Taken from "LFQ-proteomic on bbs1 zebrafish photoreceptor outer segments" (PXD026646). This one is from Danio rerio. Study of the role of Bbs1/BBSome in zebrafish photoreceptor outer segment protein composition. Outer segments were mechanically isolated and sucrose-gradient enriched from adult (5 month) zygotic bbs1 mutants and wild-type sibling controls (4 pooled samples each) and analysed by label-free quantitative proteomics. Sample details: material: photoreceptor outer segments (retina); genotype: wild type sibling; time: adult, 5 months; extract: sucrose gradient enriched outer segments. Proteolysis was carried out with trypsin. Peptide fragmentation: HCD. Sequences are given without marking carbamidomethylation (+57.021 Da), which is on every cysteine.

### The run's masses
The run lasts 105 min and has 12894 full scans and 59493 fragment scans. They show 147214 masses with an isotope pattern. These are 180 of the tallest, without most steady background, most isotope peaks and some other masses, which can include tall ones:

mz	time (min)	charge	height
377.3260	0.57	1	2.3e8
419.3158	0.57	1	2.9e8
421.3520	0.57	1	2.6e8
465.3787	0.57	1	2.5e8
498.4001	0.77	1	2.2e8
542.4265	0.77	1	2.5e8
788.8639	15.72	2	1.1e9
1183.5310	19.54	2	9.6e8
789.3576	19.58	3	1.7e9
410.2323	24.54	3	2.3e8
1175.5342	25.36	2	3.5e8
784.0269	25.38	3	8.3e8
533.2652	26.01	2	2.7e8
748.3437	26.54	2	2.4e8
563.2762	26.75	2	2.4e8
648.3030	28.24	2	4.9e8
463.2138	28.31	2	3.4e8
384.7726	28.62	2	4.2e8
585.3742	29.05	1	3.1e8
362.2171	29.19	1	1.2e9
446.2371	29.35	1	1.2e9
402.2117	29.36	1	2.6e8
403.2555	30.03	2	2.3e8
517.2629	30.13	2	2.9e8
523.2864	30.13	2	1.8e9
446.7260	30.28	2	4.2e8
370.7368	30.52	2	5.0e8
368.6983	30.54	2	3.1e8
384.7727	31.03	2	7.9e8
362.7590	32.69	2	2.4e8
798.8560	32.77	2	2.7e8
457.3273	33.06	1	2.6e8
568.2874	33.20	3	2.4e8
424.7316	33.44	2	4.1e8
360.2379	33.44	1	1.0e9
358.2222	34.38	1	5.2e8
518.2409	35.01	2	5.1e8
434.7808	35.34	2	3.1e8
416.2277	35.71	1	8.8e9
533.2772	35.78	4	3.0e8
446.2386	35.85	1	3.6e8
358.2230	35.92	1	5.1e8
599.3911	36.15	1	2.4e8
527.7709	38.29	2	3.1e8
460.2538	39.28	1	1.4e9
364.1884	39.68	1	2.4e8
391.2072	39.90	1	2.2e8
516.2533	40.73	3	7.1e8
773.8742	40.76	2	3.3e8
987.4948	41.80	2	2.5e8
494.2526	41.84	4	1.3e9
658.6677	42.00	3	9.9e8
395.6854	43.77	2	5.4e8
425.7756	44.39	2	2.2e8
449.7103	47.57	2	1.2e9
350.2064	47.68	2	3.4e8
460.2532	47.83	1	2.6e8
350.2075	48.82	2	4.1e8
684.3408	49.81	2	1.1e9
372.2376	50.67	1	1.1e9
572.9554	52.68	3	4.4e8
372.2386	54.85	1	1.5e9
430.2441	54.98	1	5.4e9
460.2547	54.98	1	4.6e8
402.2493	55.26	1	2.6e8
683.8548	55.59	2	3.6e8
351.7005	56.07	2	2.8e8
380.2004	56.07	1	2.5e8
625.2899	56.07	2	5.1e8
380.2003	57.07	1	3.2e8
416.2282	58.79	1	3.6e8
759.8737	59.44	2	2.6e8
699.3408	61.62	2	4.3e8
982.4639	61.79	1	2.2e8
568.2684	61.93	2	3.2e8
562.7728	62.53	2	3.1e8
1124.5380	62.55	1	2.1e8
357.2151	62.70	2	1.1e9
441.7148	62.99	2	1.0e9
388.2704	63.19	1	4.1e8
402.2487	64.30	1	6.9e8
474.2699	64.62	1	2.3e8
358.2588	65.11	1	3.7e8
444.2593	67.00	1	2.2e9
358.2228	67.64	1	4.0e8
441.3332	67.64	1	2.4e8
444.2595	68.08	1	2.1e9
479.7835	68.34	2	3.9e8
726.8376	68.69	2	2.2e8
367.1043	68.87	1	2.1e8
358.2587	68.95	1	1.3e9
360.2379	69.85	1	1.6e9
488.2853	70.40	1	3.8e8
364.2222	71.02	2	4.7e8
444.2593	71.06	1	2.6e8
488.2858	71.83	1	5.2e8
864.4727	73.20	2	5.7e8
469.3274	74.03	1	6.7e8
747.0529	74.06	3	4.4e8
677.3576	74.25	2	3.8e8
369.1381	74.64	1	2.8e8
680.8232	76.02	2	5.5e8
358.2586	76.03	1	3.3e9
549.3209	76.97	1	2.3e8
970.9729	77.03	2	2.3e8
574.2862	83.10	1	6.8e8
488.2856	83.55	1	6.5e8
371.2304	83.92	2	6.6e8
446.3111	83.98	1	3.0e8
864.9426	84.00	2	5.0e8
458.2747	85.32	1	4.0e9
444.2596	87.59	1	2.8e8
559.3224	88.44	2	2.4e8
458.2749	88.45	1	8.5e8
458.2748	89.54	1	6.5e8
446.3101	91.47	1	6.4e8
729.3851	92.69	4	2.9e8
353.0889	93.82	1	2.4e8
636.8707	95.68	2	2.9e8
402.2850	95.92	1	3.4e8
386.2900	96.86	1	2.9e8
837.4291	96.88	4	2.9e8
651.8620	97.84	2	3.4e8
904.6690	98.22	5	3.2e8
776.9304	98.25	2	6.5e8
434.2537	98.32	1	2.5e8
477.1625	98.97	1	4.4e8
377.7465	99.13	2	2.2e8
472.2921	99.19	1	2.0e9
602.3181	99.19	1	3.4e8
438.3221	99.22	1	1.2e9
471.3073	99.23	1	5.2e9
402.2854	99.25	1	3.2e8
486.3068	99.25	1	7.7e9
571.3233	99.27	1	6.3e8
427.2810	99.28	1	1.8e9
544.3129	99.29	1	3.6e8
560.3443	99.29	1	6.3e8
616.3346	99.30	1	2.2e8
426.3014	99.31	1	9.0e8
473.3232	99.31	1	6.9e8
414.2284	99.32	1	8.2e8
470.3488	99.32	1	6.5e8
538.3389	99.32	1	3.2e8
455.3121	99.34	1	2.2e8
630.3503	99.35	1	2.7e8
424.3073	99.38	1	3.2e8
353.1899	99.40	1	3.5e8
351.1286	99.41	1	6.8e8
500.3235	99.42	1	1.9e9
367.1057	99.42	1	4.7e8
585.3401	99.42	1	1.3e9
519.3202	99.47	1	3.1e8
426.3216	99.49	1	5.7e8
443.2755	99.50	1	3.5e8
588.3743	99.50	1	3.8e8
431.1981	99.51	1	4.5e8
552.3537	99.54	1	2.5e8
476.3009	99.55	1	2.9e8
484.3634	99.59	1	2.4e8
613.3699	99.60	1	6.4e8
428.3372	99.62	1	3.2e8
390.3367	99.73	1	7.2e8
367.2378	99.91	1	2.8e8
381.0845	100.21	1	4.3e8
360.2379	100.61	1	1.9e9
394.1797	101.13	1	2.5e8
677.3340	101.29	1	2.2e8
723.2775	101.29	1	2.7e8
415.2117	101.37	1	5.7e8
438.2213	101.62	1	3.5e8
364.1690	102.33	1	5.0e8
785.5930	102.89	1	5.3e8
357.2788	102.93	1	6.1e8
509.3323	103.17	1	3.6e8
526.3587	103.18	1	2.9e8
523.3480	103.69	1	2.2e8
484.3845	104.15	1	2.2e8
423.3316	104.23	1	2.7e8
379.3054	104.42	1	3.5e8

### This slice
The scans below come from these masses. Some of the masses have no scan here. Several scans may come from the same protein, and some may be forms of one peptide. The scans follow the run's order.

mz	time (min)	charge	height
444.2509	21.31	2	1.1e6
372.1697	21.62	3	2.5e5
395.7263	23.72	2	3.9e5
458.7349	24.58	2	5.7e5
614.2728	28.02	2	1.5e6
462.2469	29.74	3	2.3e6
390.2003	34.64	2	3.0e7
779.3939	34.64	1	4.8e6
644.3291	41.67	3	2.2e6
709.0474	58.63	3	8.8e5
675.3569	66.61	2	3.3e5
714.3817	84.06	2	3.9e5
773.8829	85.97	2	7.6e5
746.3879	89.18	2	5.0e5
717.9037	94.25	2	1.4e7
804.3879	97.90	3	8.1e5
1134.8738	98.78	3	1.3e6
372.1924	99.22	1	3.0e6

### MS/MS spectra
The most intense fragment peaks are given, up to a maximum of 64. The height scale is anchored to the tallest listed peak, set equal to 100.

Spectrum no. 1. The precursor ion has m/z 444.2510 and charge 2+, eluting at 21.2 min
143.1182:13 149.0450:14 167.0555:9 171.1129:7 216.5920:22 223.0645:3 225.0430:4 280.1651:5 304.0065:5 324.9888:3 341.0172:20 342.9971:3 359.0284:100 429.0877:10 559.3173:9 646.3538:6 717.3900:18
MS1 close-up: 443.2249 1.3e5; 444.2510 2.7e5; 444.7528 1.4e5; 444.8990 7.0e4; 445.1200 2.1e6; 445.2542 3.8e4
Top hit: AVASPTVSR [high]
Fragment annotation:
143.1182 13 a2
149.0450 14 none
167.0555 9 none
171.1129 7 b2
216.5920 22 none
223.0645 3 none
225.0430 4 none
280.1651 5 y5 2+
304.0065 5 none
324.9888 3 none
341.0172 20 none
342.9971 3 none
359.0284 100 none
429.0877 10 none
559.3173 9 y5
646.3538 6 y6
717.3900 18 y7

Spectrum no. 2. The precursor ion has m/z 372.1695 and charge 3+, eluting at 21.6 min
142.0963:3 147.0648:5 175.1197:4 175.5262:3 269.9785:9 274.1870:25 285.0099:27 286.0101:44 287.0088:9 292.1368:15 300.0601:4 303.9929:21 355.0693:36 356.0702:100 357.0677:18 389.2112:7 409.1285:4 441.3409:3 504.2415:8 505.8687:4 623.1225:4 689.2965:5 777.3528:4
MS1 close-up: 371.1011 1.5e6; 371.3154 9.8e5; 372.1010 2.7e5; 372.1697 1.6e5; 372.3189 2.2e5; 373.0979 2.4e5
Top hit: AEHCLDDVR [high]
Fragment annotation:
142.0963 3 none
147.0648 5 none
175.1197 4 y1
175.5262 3 none
269.9785 9 none
274.1870 25 y2
285.0099 27 none
286.0101 44 none
287.0088 9 none
292.1368 15 none
300.0601 4 none
303.9929 21 none
355.0693 36 none
356.0702 100 none
357.0677 18 none
389.2112 7 y3
409.1285 4 none
441.3409 3 none
504.2415 8 y4
505.8687 4 none
623.1225 4 none
689.2965 5 none
777.3528 4 y6

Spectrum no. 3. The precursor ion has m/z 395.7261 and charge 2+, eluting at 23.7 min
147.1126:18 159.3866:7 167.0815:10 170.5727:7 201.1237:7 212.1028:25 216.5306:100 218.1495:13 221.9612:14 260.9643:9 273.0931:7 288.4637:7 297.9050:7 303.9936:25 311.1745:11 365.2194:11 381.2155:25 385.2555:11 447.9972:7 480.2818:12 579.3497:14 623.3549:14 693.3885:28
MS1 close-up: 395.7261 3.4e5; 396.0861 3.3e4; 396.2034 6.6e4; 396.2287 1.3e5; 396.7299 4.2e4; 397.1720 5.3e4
Top hit: PNVVYAK [very high]
Fragment annotation:
147.1126 18 y1
159.3866 7 none
167.0815 10 none
170.5727 7 none
201.1237 7 y2-NH3
212.1028 25 b2
216.5306 100 none
218.1495 13 y2
221.9612 14 none
260.9643 9 none
273.0931 7 none
288.4637 7 none
297.9050 7 none
303.9936 25 none
311.1745 11 b3
365.2194 11 none
381.2155 25 y3
385.2555 11 none
447.9972 7 none
480.2818 12 y4
579.3497 14 y5
623.3549 14 none
693.3885 28 y6

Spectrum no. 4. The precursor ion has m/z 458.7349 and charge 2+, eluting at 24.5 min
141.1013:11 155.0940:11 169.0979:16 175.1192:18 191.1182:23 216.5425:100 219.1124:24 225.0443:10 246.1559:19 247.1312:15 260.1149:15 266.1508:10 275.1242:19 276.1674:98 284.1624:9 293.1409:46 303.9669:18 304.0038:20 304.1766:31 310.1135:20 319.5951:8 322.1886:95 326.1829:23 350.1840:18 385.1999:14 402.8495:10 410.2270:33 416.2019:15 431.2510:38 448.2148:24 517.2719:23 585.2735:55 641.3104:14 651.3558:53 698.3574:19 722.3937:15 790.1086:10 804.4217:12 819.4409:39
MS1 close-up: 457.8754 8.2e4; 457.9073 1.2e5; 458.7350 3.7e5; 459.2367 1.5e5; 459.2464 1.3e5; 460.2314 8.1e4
Top hit: FAIHGDTR [very high]
Fragment annotation:
141.1013 11 none
155.0940 11 none
169.0979 16 none
175.1192 18 y1
191.1182 23 a2
216.5425 100 none
219.1124 24 b2
225.0443 10 none
246.1559 19 none
247.1312 15 none
260.1149 15 none
266.1508 10 none
275.1242 19 none
276.1674 98 y2
284.1624 9 none
293.1409 46 y5 2+
303.9669 18 none
304.0038 20 none
304.1766 31 none
310.1135 20 int. HGD
319.5951 8 none
322.1886 95 int. AIH
326.1829 23 none
350.1840 18 none
385.1999 14 y7 2+
402.8495 10 none
410.2270 33 none
416.2019 15 none
431.2510 38 none
448.2148 24 y4
517.2719 23 none
585.2735 55 y5
641.3104 14 b6
651.3558 53 none
698.3574 19 y6
722.3937 15 none
790.1086 10 none
804.4217 12 none
819.4409 39 none

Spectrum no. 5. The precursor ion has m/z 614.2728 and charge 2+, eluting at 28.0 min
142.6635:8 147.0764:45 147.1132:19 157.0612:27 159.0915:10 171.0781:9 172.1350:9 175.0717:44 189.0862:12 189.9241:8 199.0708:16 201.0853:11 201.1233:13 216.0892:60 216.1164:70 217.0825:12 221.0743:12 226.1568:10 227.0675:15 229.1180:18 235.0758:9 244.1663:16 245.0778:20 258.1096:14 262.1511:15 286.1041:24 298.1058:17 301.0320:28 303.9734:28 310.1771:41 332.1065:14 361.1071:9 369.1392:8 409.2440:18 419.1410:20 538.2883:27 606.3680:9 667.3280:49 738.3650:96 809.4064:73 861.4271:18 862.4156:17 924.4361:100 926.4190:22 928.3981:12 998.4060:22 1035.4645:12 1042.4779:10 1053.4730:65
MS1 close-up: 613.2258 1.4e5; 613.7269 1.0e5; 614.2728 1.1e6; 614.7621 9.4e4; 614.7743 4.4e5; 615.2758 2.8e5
Top hit: SSEDAAEEVYK [very high]
Fragment annotation:
142.6635 8 none
147.0764 45 a2
147.1132 19 y1
157.0612 27 b2-H2O
159.0915 10 none
171.0781 9 none
172.1350 9 none
175.0717 44 b2
189.0862 12 int. SE-CO
189.9241 8 none
199.0708 16 int. SE-H2O
201.0853 11 int. AE
201.1233 13 int. EV-CO
216.0892 60 none
216.1164 70 none
217.0825 12 int. SE
221.0743 12 none
226.1568 10 none
227.0675 15 int. ED-H2O
229.1180 18 int. EV
235.0758 9 none
244.1663 16 none
245.0778 20 int. ED
258.1096 14 int. DAA
262.1511 15 none
286.1041 24 b3-H2O
298.1058 17 none
301.0320 28 none
303.9734 28 none
310.1771 41 y2
332.1065 14 int. SED
361.1071 9 none
369.1392 8 none
409.2440 18 y3
419.1410 20 b4
538.2883 27 y4
606.3680 9 none
667.3280 49 y5
738.3650 96 y6
809.4064 73 y7
861.4271 18 none
862.4156 17 none
924.4361 100 y8
926.4190 22 none
928.3981 12 none
998.4060 22 none
1035.4645 12 y9-H2O
1042.4779 10 none
1053.4730 65 y9

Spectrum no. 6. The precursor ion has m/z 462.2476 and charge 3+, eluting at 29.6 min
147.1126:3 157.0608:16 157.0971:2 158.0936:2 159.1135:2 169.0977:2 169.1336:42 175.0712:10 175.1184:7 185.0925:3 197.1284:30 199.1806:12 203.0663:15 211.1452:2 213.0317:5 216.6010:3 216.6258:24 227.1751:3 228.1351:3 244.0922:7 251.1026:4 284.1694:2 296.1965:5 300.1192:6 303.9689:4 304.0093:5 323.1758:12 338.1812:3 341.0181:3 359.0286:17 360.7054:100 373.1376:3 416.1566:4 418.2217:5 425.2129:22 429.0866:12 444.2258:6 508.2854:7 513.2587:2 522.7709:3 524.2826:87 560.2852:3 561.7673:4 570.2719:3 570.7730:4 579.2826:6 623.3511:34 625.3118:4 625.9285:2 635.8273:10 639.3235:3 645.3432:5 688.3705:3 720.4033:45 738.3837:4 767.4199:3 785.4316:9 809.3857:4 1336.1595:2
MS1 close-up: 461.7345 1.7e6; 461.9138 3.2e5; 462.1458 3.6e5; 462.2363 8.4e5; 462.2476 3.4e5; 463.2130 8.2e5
Top hit: ILNEEPKFEHK picked at isotope +1 [high]
Fragment annotation:
147.1126 3 y1
157.0608 16 none
157.0971 2 none
158.0936 2 none
159.1135 2 none
169.0977 2 none
169.1336 42 none
175.0712 10 none
175.1184 7 none
185.0925 3 none
197.1284 30 none
199.1806 12 a2
203.0663 15 none
211.1452 2 none
213.0317 5 none
216.6010 3 none
216.6258 24 none
227.1751 3 b2
228.1351 3 none
244.0922 7 none
251.1026 4 none
284.1694 2 y2
296.1965 5 none
300.1192 6 none
303.9689 4 none
304.0093 5 none
323.1758 12 none
338.1812 3 none
341.0181 3 none
359.0286 17 none
360.7054 100 none
373.1376 3 none
416.1566 4 none
418.2217 5 none
425.2129 22 none
429.0866 12 none
444.2258 6 none
508.2854 7 none
513.2587 2 y8-H2O 2+
522.7709 3 none
524.2826 87 none
560.2852 3 y4
561.7673 4 none
570.2719 3 y9-H2O 2+
570.7730 4 y9-NH3 2+
579.2826 6 y9 2+
623.3511 34 none
625.3118 4 none
625.9285 2 none
635.8273 10 y10 2+
639.3235 3 none
645.3432 5 none
688.3705 3 y5
720.4033 45 none
738.3837 4 none
767.4199 3 y6-H2O
785.4316 9 y6
809.3857 4 none
1336.1595 2 none

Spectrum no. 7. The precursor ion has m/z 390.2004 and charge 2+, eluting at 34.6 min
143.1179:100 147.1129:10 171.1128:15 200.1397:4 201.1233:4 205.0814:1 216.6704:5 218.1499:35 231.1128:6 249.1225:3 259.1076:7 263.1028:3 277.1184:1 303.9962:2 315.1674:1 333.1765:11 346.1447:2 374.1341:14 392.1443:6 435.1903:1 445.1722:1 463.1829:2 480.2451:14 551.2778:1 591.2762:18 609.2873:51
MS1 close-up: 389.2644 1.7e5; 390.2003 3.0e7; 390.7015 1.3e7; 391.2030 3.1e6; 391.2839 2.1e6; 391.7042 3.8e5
Top hit: GIEFDAK [high]
Fragment annotation:
143.1179 100 a2
147.1129 10 y1
171.1128 15 b2
200.1397 4 y2-H2O
201.1233 4 y2-NH3
205.0814 1 none
216.6704 5 none
218.1499 35 y2
231.1128 6 none
249.1225 3 int. EF-CO
259.1076 7 int. EF-H2O
263.1028 3 int. FD
277.1184 1 int. EF
303.9962 2 none
315.1674 1 y3-H2O
333.1765 11 y3
346.1447 2 none
374.1341 14 int. EFD-H2O
392.1443 6 int. EFD
435.1903 1 none
445.1722 1 none
463.1829 2 int. EFDA
480.2451 14 y4
551.2778 1 none
591.2762 18 y5-H2O
609.2873 51 y5

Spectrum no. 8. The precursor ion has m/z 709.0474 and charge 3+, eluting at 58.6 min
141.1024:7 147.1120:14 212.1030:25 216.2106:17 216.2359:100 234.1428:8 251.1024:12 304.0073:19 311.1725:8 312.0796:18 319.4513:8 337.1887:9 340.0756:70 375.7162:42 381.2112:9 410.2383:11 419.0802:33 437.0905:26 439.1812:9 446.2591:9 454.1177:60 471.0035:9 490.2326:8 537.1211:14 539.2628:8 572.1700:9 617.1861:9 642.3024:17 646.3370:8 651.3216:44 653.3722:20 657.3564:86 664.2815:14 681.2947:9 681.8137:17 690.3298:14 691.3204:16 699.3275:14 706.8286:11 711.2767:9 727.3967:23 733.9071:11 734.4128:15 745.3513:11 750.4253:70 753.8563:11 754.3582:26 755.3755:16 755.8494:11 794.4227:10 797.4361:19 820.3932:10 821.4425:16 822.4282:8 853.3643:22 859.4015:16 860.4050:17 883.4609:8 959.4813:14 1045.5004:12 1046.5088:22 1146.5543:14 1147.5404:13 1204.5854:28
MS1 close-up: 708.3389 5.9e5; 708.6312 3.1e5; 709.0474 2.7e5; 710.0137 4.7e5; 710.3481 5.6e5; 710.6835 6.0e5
Top hit: SYAPAPAPPPPSAVAPPAAAAPR picked at isotope +1 [high]
Fragment annotation:
141.1024 7 none
147.1120 14 none
212.1030 25 none
216.2106 17 none
216.2359 100 none
234.1428 8 none
251.1024 12 b2
304.0073 19 none
311.1725 8 none
312.0796 18 none
319.4513 8 none
337.1887 9 none
340.0756 70 none
375.7162 42 y8 2+
381.2112 9 none
410.2383 11 none
419.0802 33 none
437.0905 26 none
439.1812 9 none
446.2591 9 none
454.1177 60 none
471.0035 9 none
490.2326 8 b5
537.1211 14 none
539.2628 8 none
572.1700 9 none
617.1861 9 none
642.3024 17 none
646.3370 8 none
651.3216 44 none
653.3722 20 y7
657.3564 86 none
664.2815 14 none
681.2947 9 none
681.8137 17 none
690.3298 14 none
691.3204 16 none
699.3275 14 none
706.8286 11 none
711.2767 9 none
727.3967 23 none
733.9071 11 y16 2+
734.4128 15 y16 2+ iso1
745.3513 11 none
750.4253 70 y8
753.8563 11 none
754.3582 26 none
755.3755 16 b8
755.8494 11 none
794.4227 10 none
797.4361 19 none
820.3932 10 none
821.4425 16 none
822.4282 8 none
853.3643 22 none
859.4015 16 none
860.4050 17 none
883.4609 8 none
959.4813 14 none
1045.5004 12 none
1046.5088 22 none
1146.5543 14 none
1147.5404 13 none
1204.5854 28 none

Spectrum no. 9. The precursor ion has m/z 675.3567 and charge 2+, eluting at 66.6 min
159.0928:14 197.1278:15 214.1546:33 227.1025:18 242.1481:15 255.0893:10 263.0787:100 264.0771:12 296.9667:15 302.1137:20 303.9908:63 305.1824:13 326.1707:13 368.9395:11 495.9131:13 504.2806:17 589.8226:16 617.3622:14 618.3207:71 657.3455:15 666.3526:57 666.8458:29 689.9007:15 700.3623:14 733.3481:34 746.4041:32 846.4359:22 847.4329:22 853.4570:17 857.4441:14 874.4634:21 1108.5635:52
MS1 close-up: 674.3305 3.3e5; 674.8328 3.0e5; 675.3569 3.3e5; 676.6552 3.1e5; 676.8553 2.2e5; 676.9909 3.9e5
Top hit: QLSFQEIAQSAK [very high]
Fragment annotation:
159.0928 14 none
197.1278 15 none
214.1546 33 a2
227.1025 18 none
242.1481 15 b2
255.0893 10 none
263.0787 100 none
264.0771 12 none
296.9667 15 none
302.1137 20 none
303.9908 63 none
305.1824 13 y3
326.1707 13 none
368.9395 11 none
495.9131 13 none
504.2806 17 y5
589.8226 16 none
617.3622 14 y6
618.3207 71 none
657.3455 15 none
666.3526 57 precursor-H2O 2+
666.8458 29 precursor-NH3 2+
689.9007 15 none
700.3623 14 none
733.3481 34 b6
746.4041 32 y7
846.4359 22 b7
847.4329 22 b7 iso1
853.4570 17 none
857.4441 14 y8-NH3
874.4634 21 y8
1108.5635 52 y10

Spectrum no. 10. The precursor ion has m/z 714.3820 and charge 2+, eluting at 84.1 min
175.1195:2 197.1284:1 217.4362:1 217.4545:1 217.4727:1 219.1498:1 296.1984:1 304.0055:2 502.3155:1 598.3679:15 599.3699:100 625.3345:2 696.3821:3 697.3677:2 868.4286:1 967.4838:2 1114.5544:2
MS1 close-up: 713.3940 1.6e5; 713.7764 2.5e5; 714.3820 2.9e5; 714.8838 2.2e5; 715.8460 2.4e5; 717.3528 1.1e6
Top hit: LTVFVQDPYFAK [high]
Fragment annotation:
175.1195 2 none
197.1284 1 b2-H2O
217.4362 1 none
217.4545 1 none
217.4727 1 none
219.1498 1 none
296.1984 1 b3-H2O
304.0055 2 none
502.3155 1 none
598.3679 15 none
599.3699 100 none
625.3345 2 y5
696.3821 3 none
697.3677 2 none
868.4286 1 y7
967.4838 2 y8
1114.5544 2 y9

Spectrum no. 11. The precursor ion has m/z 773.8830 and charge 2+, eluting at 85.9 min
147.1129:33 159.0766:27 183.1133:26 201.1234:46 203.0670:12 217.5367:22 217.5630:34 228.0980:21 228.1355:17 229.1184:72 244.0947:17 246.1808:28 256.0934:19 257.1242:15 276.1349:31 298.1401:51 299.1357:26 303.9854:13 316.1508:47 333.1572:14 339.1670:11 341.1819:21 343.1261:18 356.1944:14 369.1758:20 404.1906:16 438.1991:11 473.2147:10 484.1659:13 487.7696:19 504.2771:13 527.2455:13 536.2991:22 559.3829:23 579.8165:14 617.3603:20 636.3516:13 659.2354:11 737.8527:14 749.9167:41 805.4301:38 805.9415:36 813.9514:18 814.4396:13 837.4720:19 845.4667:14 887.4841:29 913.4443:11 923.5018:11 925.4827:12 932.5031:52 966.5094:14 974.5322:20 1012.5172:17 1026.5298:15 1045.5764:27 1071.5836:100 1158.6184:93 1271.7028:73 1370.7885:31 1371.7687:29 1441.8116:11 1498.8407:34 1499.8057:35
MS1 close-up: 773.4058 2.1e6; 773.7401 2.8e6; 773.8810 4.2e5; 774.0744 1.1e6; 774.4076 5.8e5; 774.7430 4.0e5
Top hit: EEDQLSDILTEVR [high]
Fragment annotation:
147.1129 33 none
159.0766 27 none
183.1133 26 none
201.1234 46 none
203.0670 12 none
217.5367 22 none
217.5630 34 none
228.0980 21 none
228.1355 17 none
229.1184 72 none
244.0947 17 none
246.1808 28 none
256.0934 19 none
257.1242 15 none
276.1349 31 none
298.1401 51 none
299.1357 26 none
303.9854 13 none
316.1508 47 none
333.1572 14 none
339.1670 11 none
341.1819 21 none
343.1261 18 none
356.1944 14 none
369.1758 20 none
404.1906 16 none
438.1991 11 none
473.2147 10 none
484.1659 13 b4-H2O
487.7696 19 none
504.2771 13 y4
527.2455 13 none
536.2991 22 none
559.3829 23 none
579.8165 14 none
617.3603 20 y5
636.3516 13 none
659.2354 11 none
737.8527 14 none
749.9167 41 none
805.4301 38 none
805.9415 36 none
813.9514 18 none
814.4396 13 none
837.4720 19 none
845.4667 14 y7
887.4841 29 none
913.4443 11 none
923.5018 11 none
925.4827 12 none
932.5031 52 y8
966.5094 14 none
974.5322 20 none
1012.5172 17 none
1026.5298 15 none
1045.5764 27 none
1071.5836 100 none
1158.6184 93 none
1271.7028 73 none
1370.7885 31 none
1371.7687 29 none
1441.8116 11 none
1498.8407 34 none
1499.8057 35 none
Probable co-eluting peptide: LDSASAFQGAVISPHYDSLLVK, 3+, precursor 773.41. Ions: y1 147.1129, b2 229.1184, y2 246.1808, b3 316.1508, y5 559.3829, y7 837.4720, y8 974.5322, y9 1071.5836, y10 1158.6184, y11 1271.7028

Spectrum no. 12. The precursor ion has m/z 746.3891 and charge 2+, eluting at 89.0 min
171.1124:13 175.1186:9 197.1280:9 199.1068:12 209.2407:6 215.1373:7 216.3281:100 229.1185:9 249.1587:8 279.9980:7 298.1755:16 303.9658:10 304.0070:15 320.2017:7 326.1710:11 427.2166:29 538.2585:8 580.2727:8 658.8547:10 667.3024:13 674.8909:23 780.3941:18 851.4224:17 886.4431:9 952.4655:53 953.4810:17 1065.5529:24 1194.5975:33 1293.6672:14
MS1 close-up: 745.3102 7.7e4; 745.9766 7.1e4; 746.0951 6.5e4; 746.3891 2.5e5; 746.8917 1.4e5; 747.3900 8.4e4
Top hit: TPVEITALEESFR [very high]
Fragment annotation:
171.1124 13 a2
175.1186 9 y1
197.1280 9 int. PV
199.1068 12 b2
209.2407 6 none
215.1373 7 int. IT
216.3281 100 none
229.1185 9 int. VE
249.1587 8 none
279.9980 7 none
298.1755 16 b3
303.9658 10 none
304.0070 15 none
320.2017 7 none
326.1710 11 int. PVE
427.2166 29 b4
538.2585 8 y4
580.2727 8 none
658.8547 10 none
667.3024 13 y5
674.8909 23 none
780.3941 18 y6
851.4224 17 y7
886.4431 9 none
952.4655 53 y8
953.4810 17 none
1065.5529 24 y9
1194.5975 33 y10
1293.6672 14 y11

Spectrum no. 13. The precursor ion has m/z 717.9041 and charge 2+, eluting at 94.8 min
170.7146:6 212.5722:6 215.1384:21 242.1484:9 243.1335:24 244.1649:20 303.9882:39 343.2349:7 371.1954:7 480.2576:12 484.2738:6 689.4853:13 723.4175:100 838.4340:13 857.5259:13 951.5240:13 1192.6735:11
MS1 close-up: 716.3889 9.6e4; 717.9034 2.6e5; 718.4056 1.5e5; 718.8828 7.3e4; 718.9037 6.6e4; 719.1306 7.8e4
Top hit: LEAGLIDPPWVPK [very high]
Fragment annotation:
170.7146 6 none
212.5722 6 none
215.1384 21 a2
242.1484 9 int. AGL
243.1335 24 b2
244.1649 20 y2
303.9882 39 none
343.2349 7 y3
371.1954 7 b4
480.2576 12 int. PPWV
484.2738 6 b5
689.4853 13 none
723.4175 100 y6
838.4340 13 y7
857.5259 13 none
951.5240 13 y8
1192.6735 11 y11

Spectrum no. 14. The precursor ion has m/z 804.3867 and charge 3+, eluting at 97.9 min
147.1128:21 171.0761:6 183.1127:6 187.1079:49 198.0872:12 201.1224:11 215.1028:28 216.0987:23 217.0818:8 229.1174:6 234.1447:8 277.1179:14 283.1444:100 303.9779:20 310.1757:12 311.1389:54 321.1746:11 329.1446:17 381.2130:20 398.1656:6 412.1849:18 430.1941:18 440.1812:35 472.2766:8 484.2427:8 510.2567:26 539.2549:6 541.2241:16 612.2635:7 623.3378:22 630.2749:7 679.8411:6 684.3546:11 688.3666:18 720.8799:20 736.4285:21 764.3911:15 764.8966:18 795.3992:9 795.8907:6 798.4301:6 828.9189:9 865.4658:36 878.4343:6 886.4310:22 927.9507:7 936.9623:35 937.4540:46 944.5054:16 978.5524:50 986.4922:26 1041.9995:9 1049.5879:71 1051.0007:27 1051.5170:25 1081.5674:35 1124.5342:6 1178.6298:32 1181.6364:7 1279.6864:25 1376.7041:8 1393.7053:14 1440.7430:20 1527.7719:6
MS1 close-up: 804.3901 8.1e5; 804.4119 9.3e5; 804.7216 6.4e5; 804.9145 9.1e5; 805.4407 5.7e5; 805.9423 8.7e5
Top hit: YFEVTDESPYVHFLSLYSSK [very high]
Fragment annotation:
147.1128 21 y1
171.0761 6 none
183.1127 6 int. VT-H2O
187.1079 49 none
198.0872 12 none
201.1224 11 int. VT
215.1028 28 none
216.0987 23 none
217.0818 8 int. TD
229.1174 6 int. EV
234.1447 8 y2
277.1179 14 int. FE
283.1444 100 a2
303.9779 20 none
310.1757 12 none
311.1389 54 b2
321.1746 11 y3
329.1446 17 none
381.2130 20 none
398.1656 6 none
412.1849 18 a3
430.1941 18 none
440.1812 35 b3
472.2766 8 none
484.2427 8 y4
510.2567 26 none
539.2549 6 b4
541.2241 16 none
612.2635 7 none
623.3378 22 none
630.2749 7 none
679.8411 6 none
684.3546 11 y6
688.3666 18 none
720.8799 20 y12 2+
736.4285 21 none
764.3911 15 y13 2+
764.8966 18 y13 2+ iso1
795.3992 9 none
795.8907 6 none
798.4301 6 none
828.9189 9 y14 2+
865.4658 36 none
878.4343 6 none
886.4310 22 y15 2+
927.9507 7 y16-H2O 2+
936.9623 35 y16 2+
937.4540 46 none
944.5054 16 y8
978.5524 50 none
986.4922 26 y17 2+
1041.9995 9 y18-H2O 2+
1049.5879 71 none
1051.0007 27 y18 2+
1051.5170 25 none
1081.5674 35 y9
1124.5342 6 y19 2+
1178.6298 32 none
1181.6364 7 none
1279.6864 25 none
1376.7041 8 none
1393.7053 14 none
1440.7430 20 y12
1527.7719 6 y13

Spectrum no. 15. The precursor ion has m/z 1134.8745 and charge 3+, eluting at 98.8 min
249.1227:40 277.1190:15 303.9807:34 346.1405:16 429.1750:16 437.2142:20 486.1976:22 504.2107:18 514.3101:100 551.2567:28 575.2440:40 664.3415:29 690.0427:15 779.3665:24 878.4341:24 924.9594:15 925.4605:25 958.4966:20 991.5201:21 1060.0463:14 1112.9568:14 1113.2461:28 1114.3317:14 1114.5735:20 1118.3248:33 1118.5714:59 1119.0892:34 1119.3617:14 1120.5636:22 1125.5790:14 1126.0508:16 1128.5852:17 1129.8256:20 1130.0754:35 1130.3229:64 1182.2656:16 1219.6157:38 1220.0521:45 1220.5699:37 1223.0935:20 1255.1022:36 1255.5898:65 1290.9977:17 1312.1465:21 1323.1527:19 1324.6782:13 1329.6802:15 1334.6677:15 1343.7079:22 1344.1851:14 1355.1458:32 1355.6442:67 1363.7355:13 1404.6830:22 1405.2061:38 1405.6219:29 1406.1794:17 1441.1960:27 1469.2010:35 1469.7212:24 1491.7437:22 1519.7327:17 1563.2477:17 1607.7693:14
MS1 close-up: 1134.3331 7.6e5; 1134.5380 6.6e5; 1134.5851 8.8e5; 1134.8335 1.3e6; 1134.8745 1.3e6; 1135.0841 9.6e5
Top hit: EFSTGAVSIAWQQEM[Oxidation]IDTGLFDELSDPNRK picked at isotope +2 [low] / EFSTGAVSIAWQ[Deamidated]QEM[Oxidation]IDTGLFDELSDPNRK picked at isotope +1 [very low] / EFSTGAVSIAWQQ[Deamidated]EM[Oxidation]IDTGLFDELSDPNRK picked at isotope +1 [very low]
Fragment annotation for the leading candidate:
249.1227 40 a2
277.1190 15 b2
303.9807 34 none
346.1405 16 b3-H2O
429.1750 16 none
437.2142 20 none
486.1976 22 none
504.2107 18 b5-H2O
514.3101 100 y4
551.2567 28 none
575.2440 40 b6-H2O
664.3415 29 none
690.0427 15 none
779.3665 24 none
878.4341 24 none
924.9594 15 none
925.4605 25 none
958.4966 20 y8
991.5201 21 none
1060.0463 14 none
1112.9568 14 none
1113.2461 28 none
1114.3317 14 none
1114.5735 20 none
1118.3248 33 none
1118.5714 59 none
1119.0892 34 none
1119.3617 14 none
1120.5636 22 none
1125.5790 14 none
1126.0508 16 none
1128.5852 17 none
1129.8256 20 none
1130.0754 35 none
1130.3229 64 none
1182.2656 16 none
1219.6157 38 none
1220.0521 45 none
1220.5699 37 none
1223.0935 20 none
1255.1022 36 none
1255.5898 65 none
1290.9977 17 none
1312.1465 21 none
1323.1527 19 y23-CH4SO 2+
1324.6782 13 none
1329.6802 15 none
1334.6677 15 none
1343.7079 22 none
1344.1851 14 none
1355.1458 32 y23 2+
1355.6442 67 y23 2+ iso1
1363.7355 13 none
1404.6830 22 y24 2+
1405.2061 38 none
1405.6219 29 none
1406.1794 17 none
1441.1960 27 none
1469.2010 35 none
1469.7212 24 none
1491.7437 22 y13
1519.7327 17 none
1563.2477 17 none
1607.7693 14 none

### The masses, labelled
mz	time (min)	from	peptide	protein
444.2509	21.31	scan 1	AVASPTVSR	tppp
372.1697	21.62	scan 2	AEHCLDDVR	coro1b
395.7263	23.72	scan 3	PNVVYAK	grk7a
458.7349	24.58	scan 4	FAIHGDTR	tppp
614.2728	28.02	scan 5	SSEDAAEEVYK	tppp
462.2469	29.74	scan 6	ILNEEPKFEHK picked at isotope +1	grk7a
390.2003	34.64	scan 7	GIEFDAK	grk7a
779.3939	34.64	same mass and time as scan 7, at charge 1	GIEFDAK	grk7a
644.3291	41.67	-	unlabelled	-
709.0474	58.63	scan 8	SYAPAPAPPPPSAVAPPAAAAPR picked at isotope +1	chchd2
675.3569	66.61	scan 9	QLSFQEIAQSAK	psmd13
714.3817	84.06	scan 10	LTVFVQDPYFAK	psmd13
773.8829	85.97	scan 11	EEDQLSDILTEVR	coro1b
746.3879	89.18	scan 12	TPVEITALEESFR	tppp
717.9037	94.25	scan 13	LEAGLIDPPWVPK	grk7a
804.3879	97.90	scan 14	YFEVTDESPYVHFLSLYSSK	coro1b
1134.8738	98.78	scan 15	EFSTGAVSIAWQQEM[Oxidation]IDTGLFDELSDPNRK picked at isotope +2 (uncertain)	grk7a
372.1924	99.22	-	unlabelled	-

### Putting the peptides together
- Scans 1, 4, 5 and 12: 4 peptides of Tubulin polymerization-promoting protein isoform X1 (tppp, A0AC58HI32). These scans cover residues 88-100, 102-109, 176-186 and 201-209 of its 267 residues.
- Scans 2, 11 and 14: 3 peptides of Coronin (coro1b, A7MD67). These scans cover residues 23-31, 295-314 and 459-471 of its 499 residues.
- Scans 3, 6, 7, 13 and 15: 5 peptides of Rhodopsin kinase grk7a (grk7a, Q49HM9). These scans cover residues 404-414, 457-476, 489-495 and 502-531 of its 549 residues.
- Scans 9 and 10: 2 peptides of 26S proteasome non-ATPase regulatory subunit 13 (psmd13, Q7ZU69). These scans cover residues 43-54 and 292-303 of its 378 residues.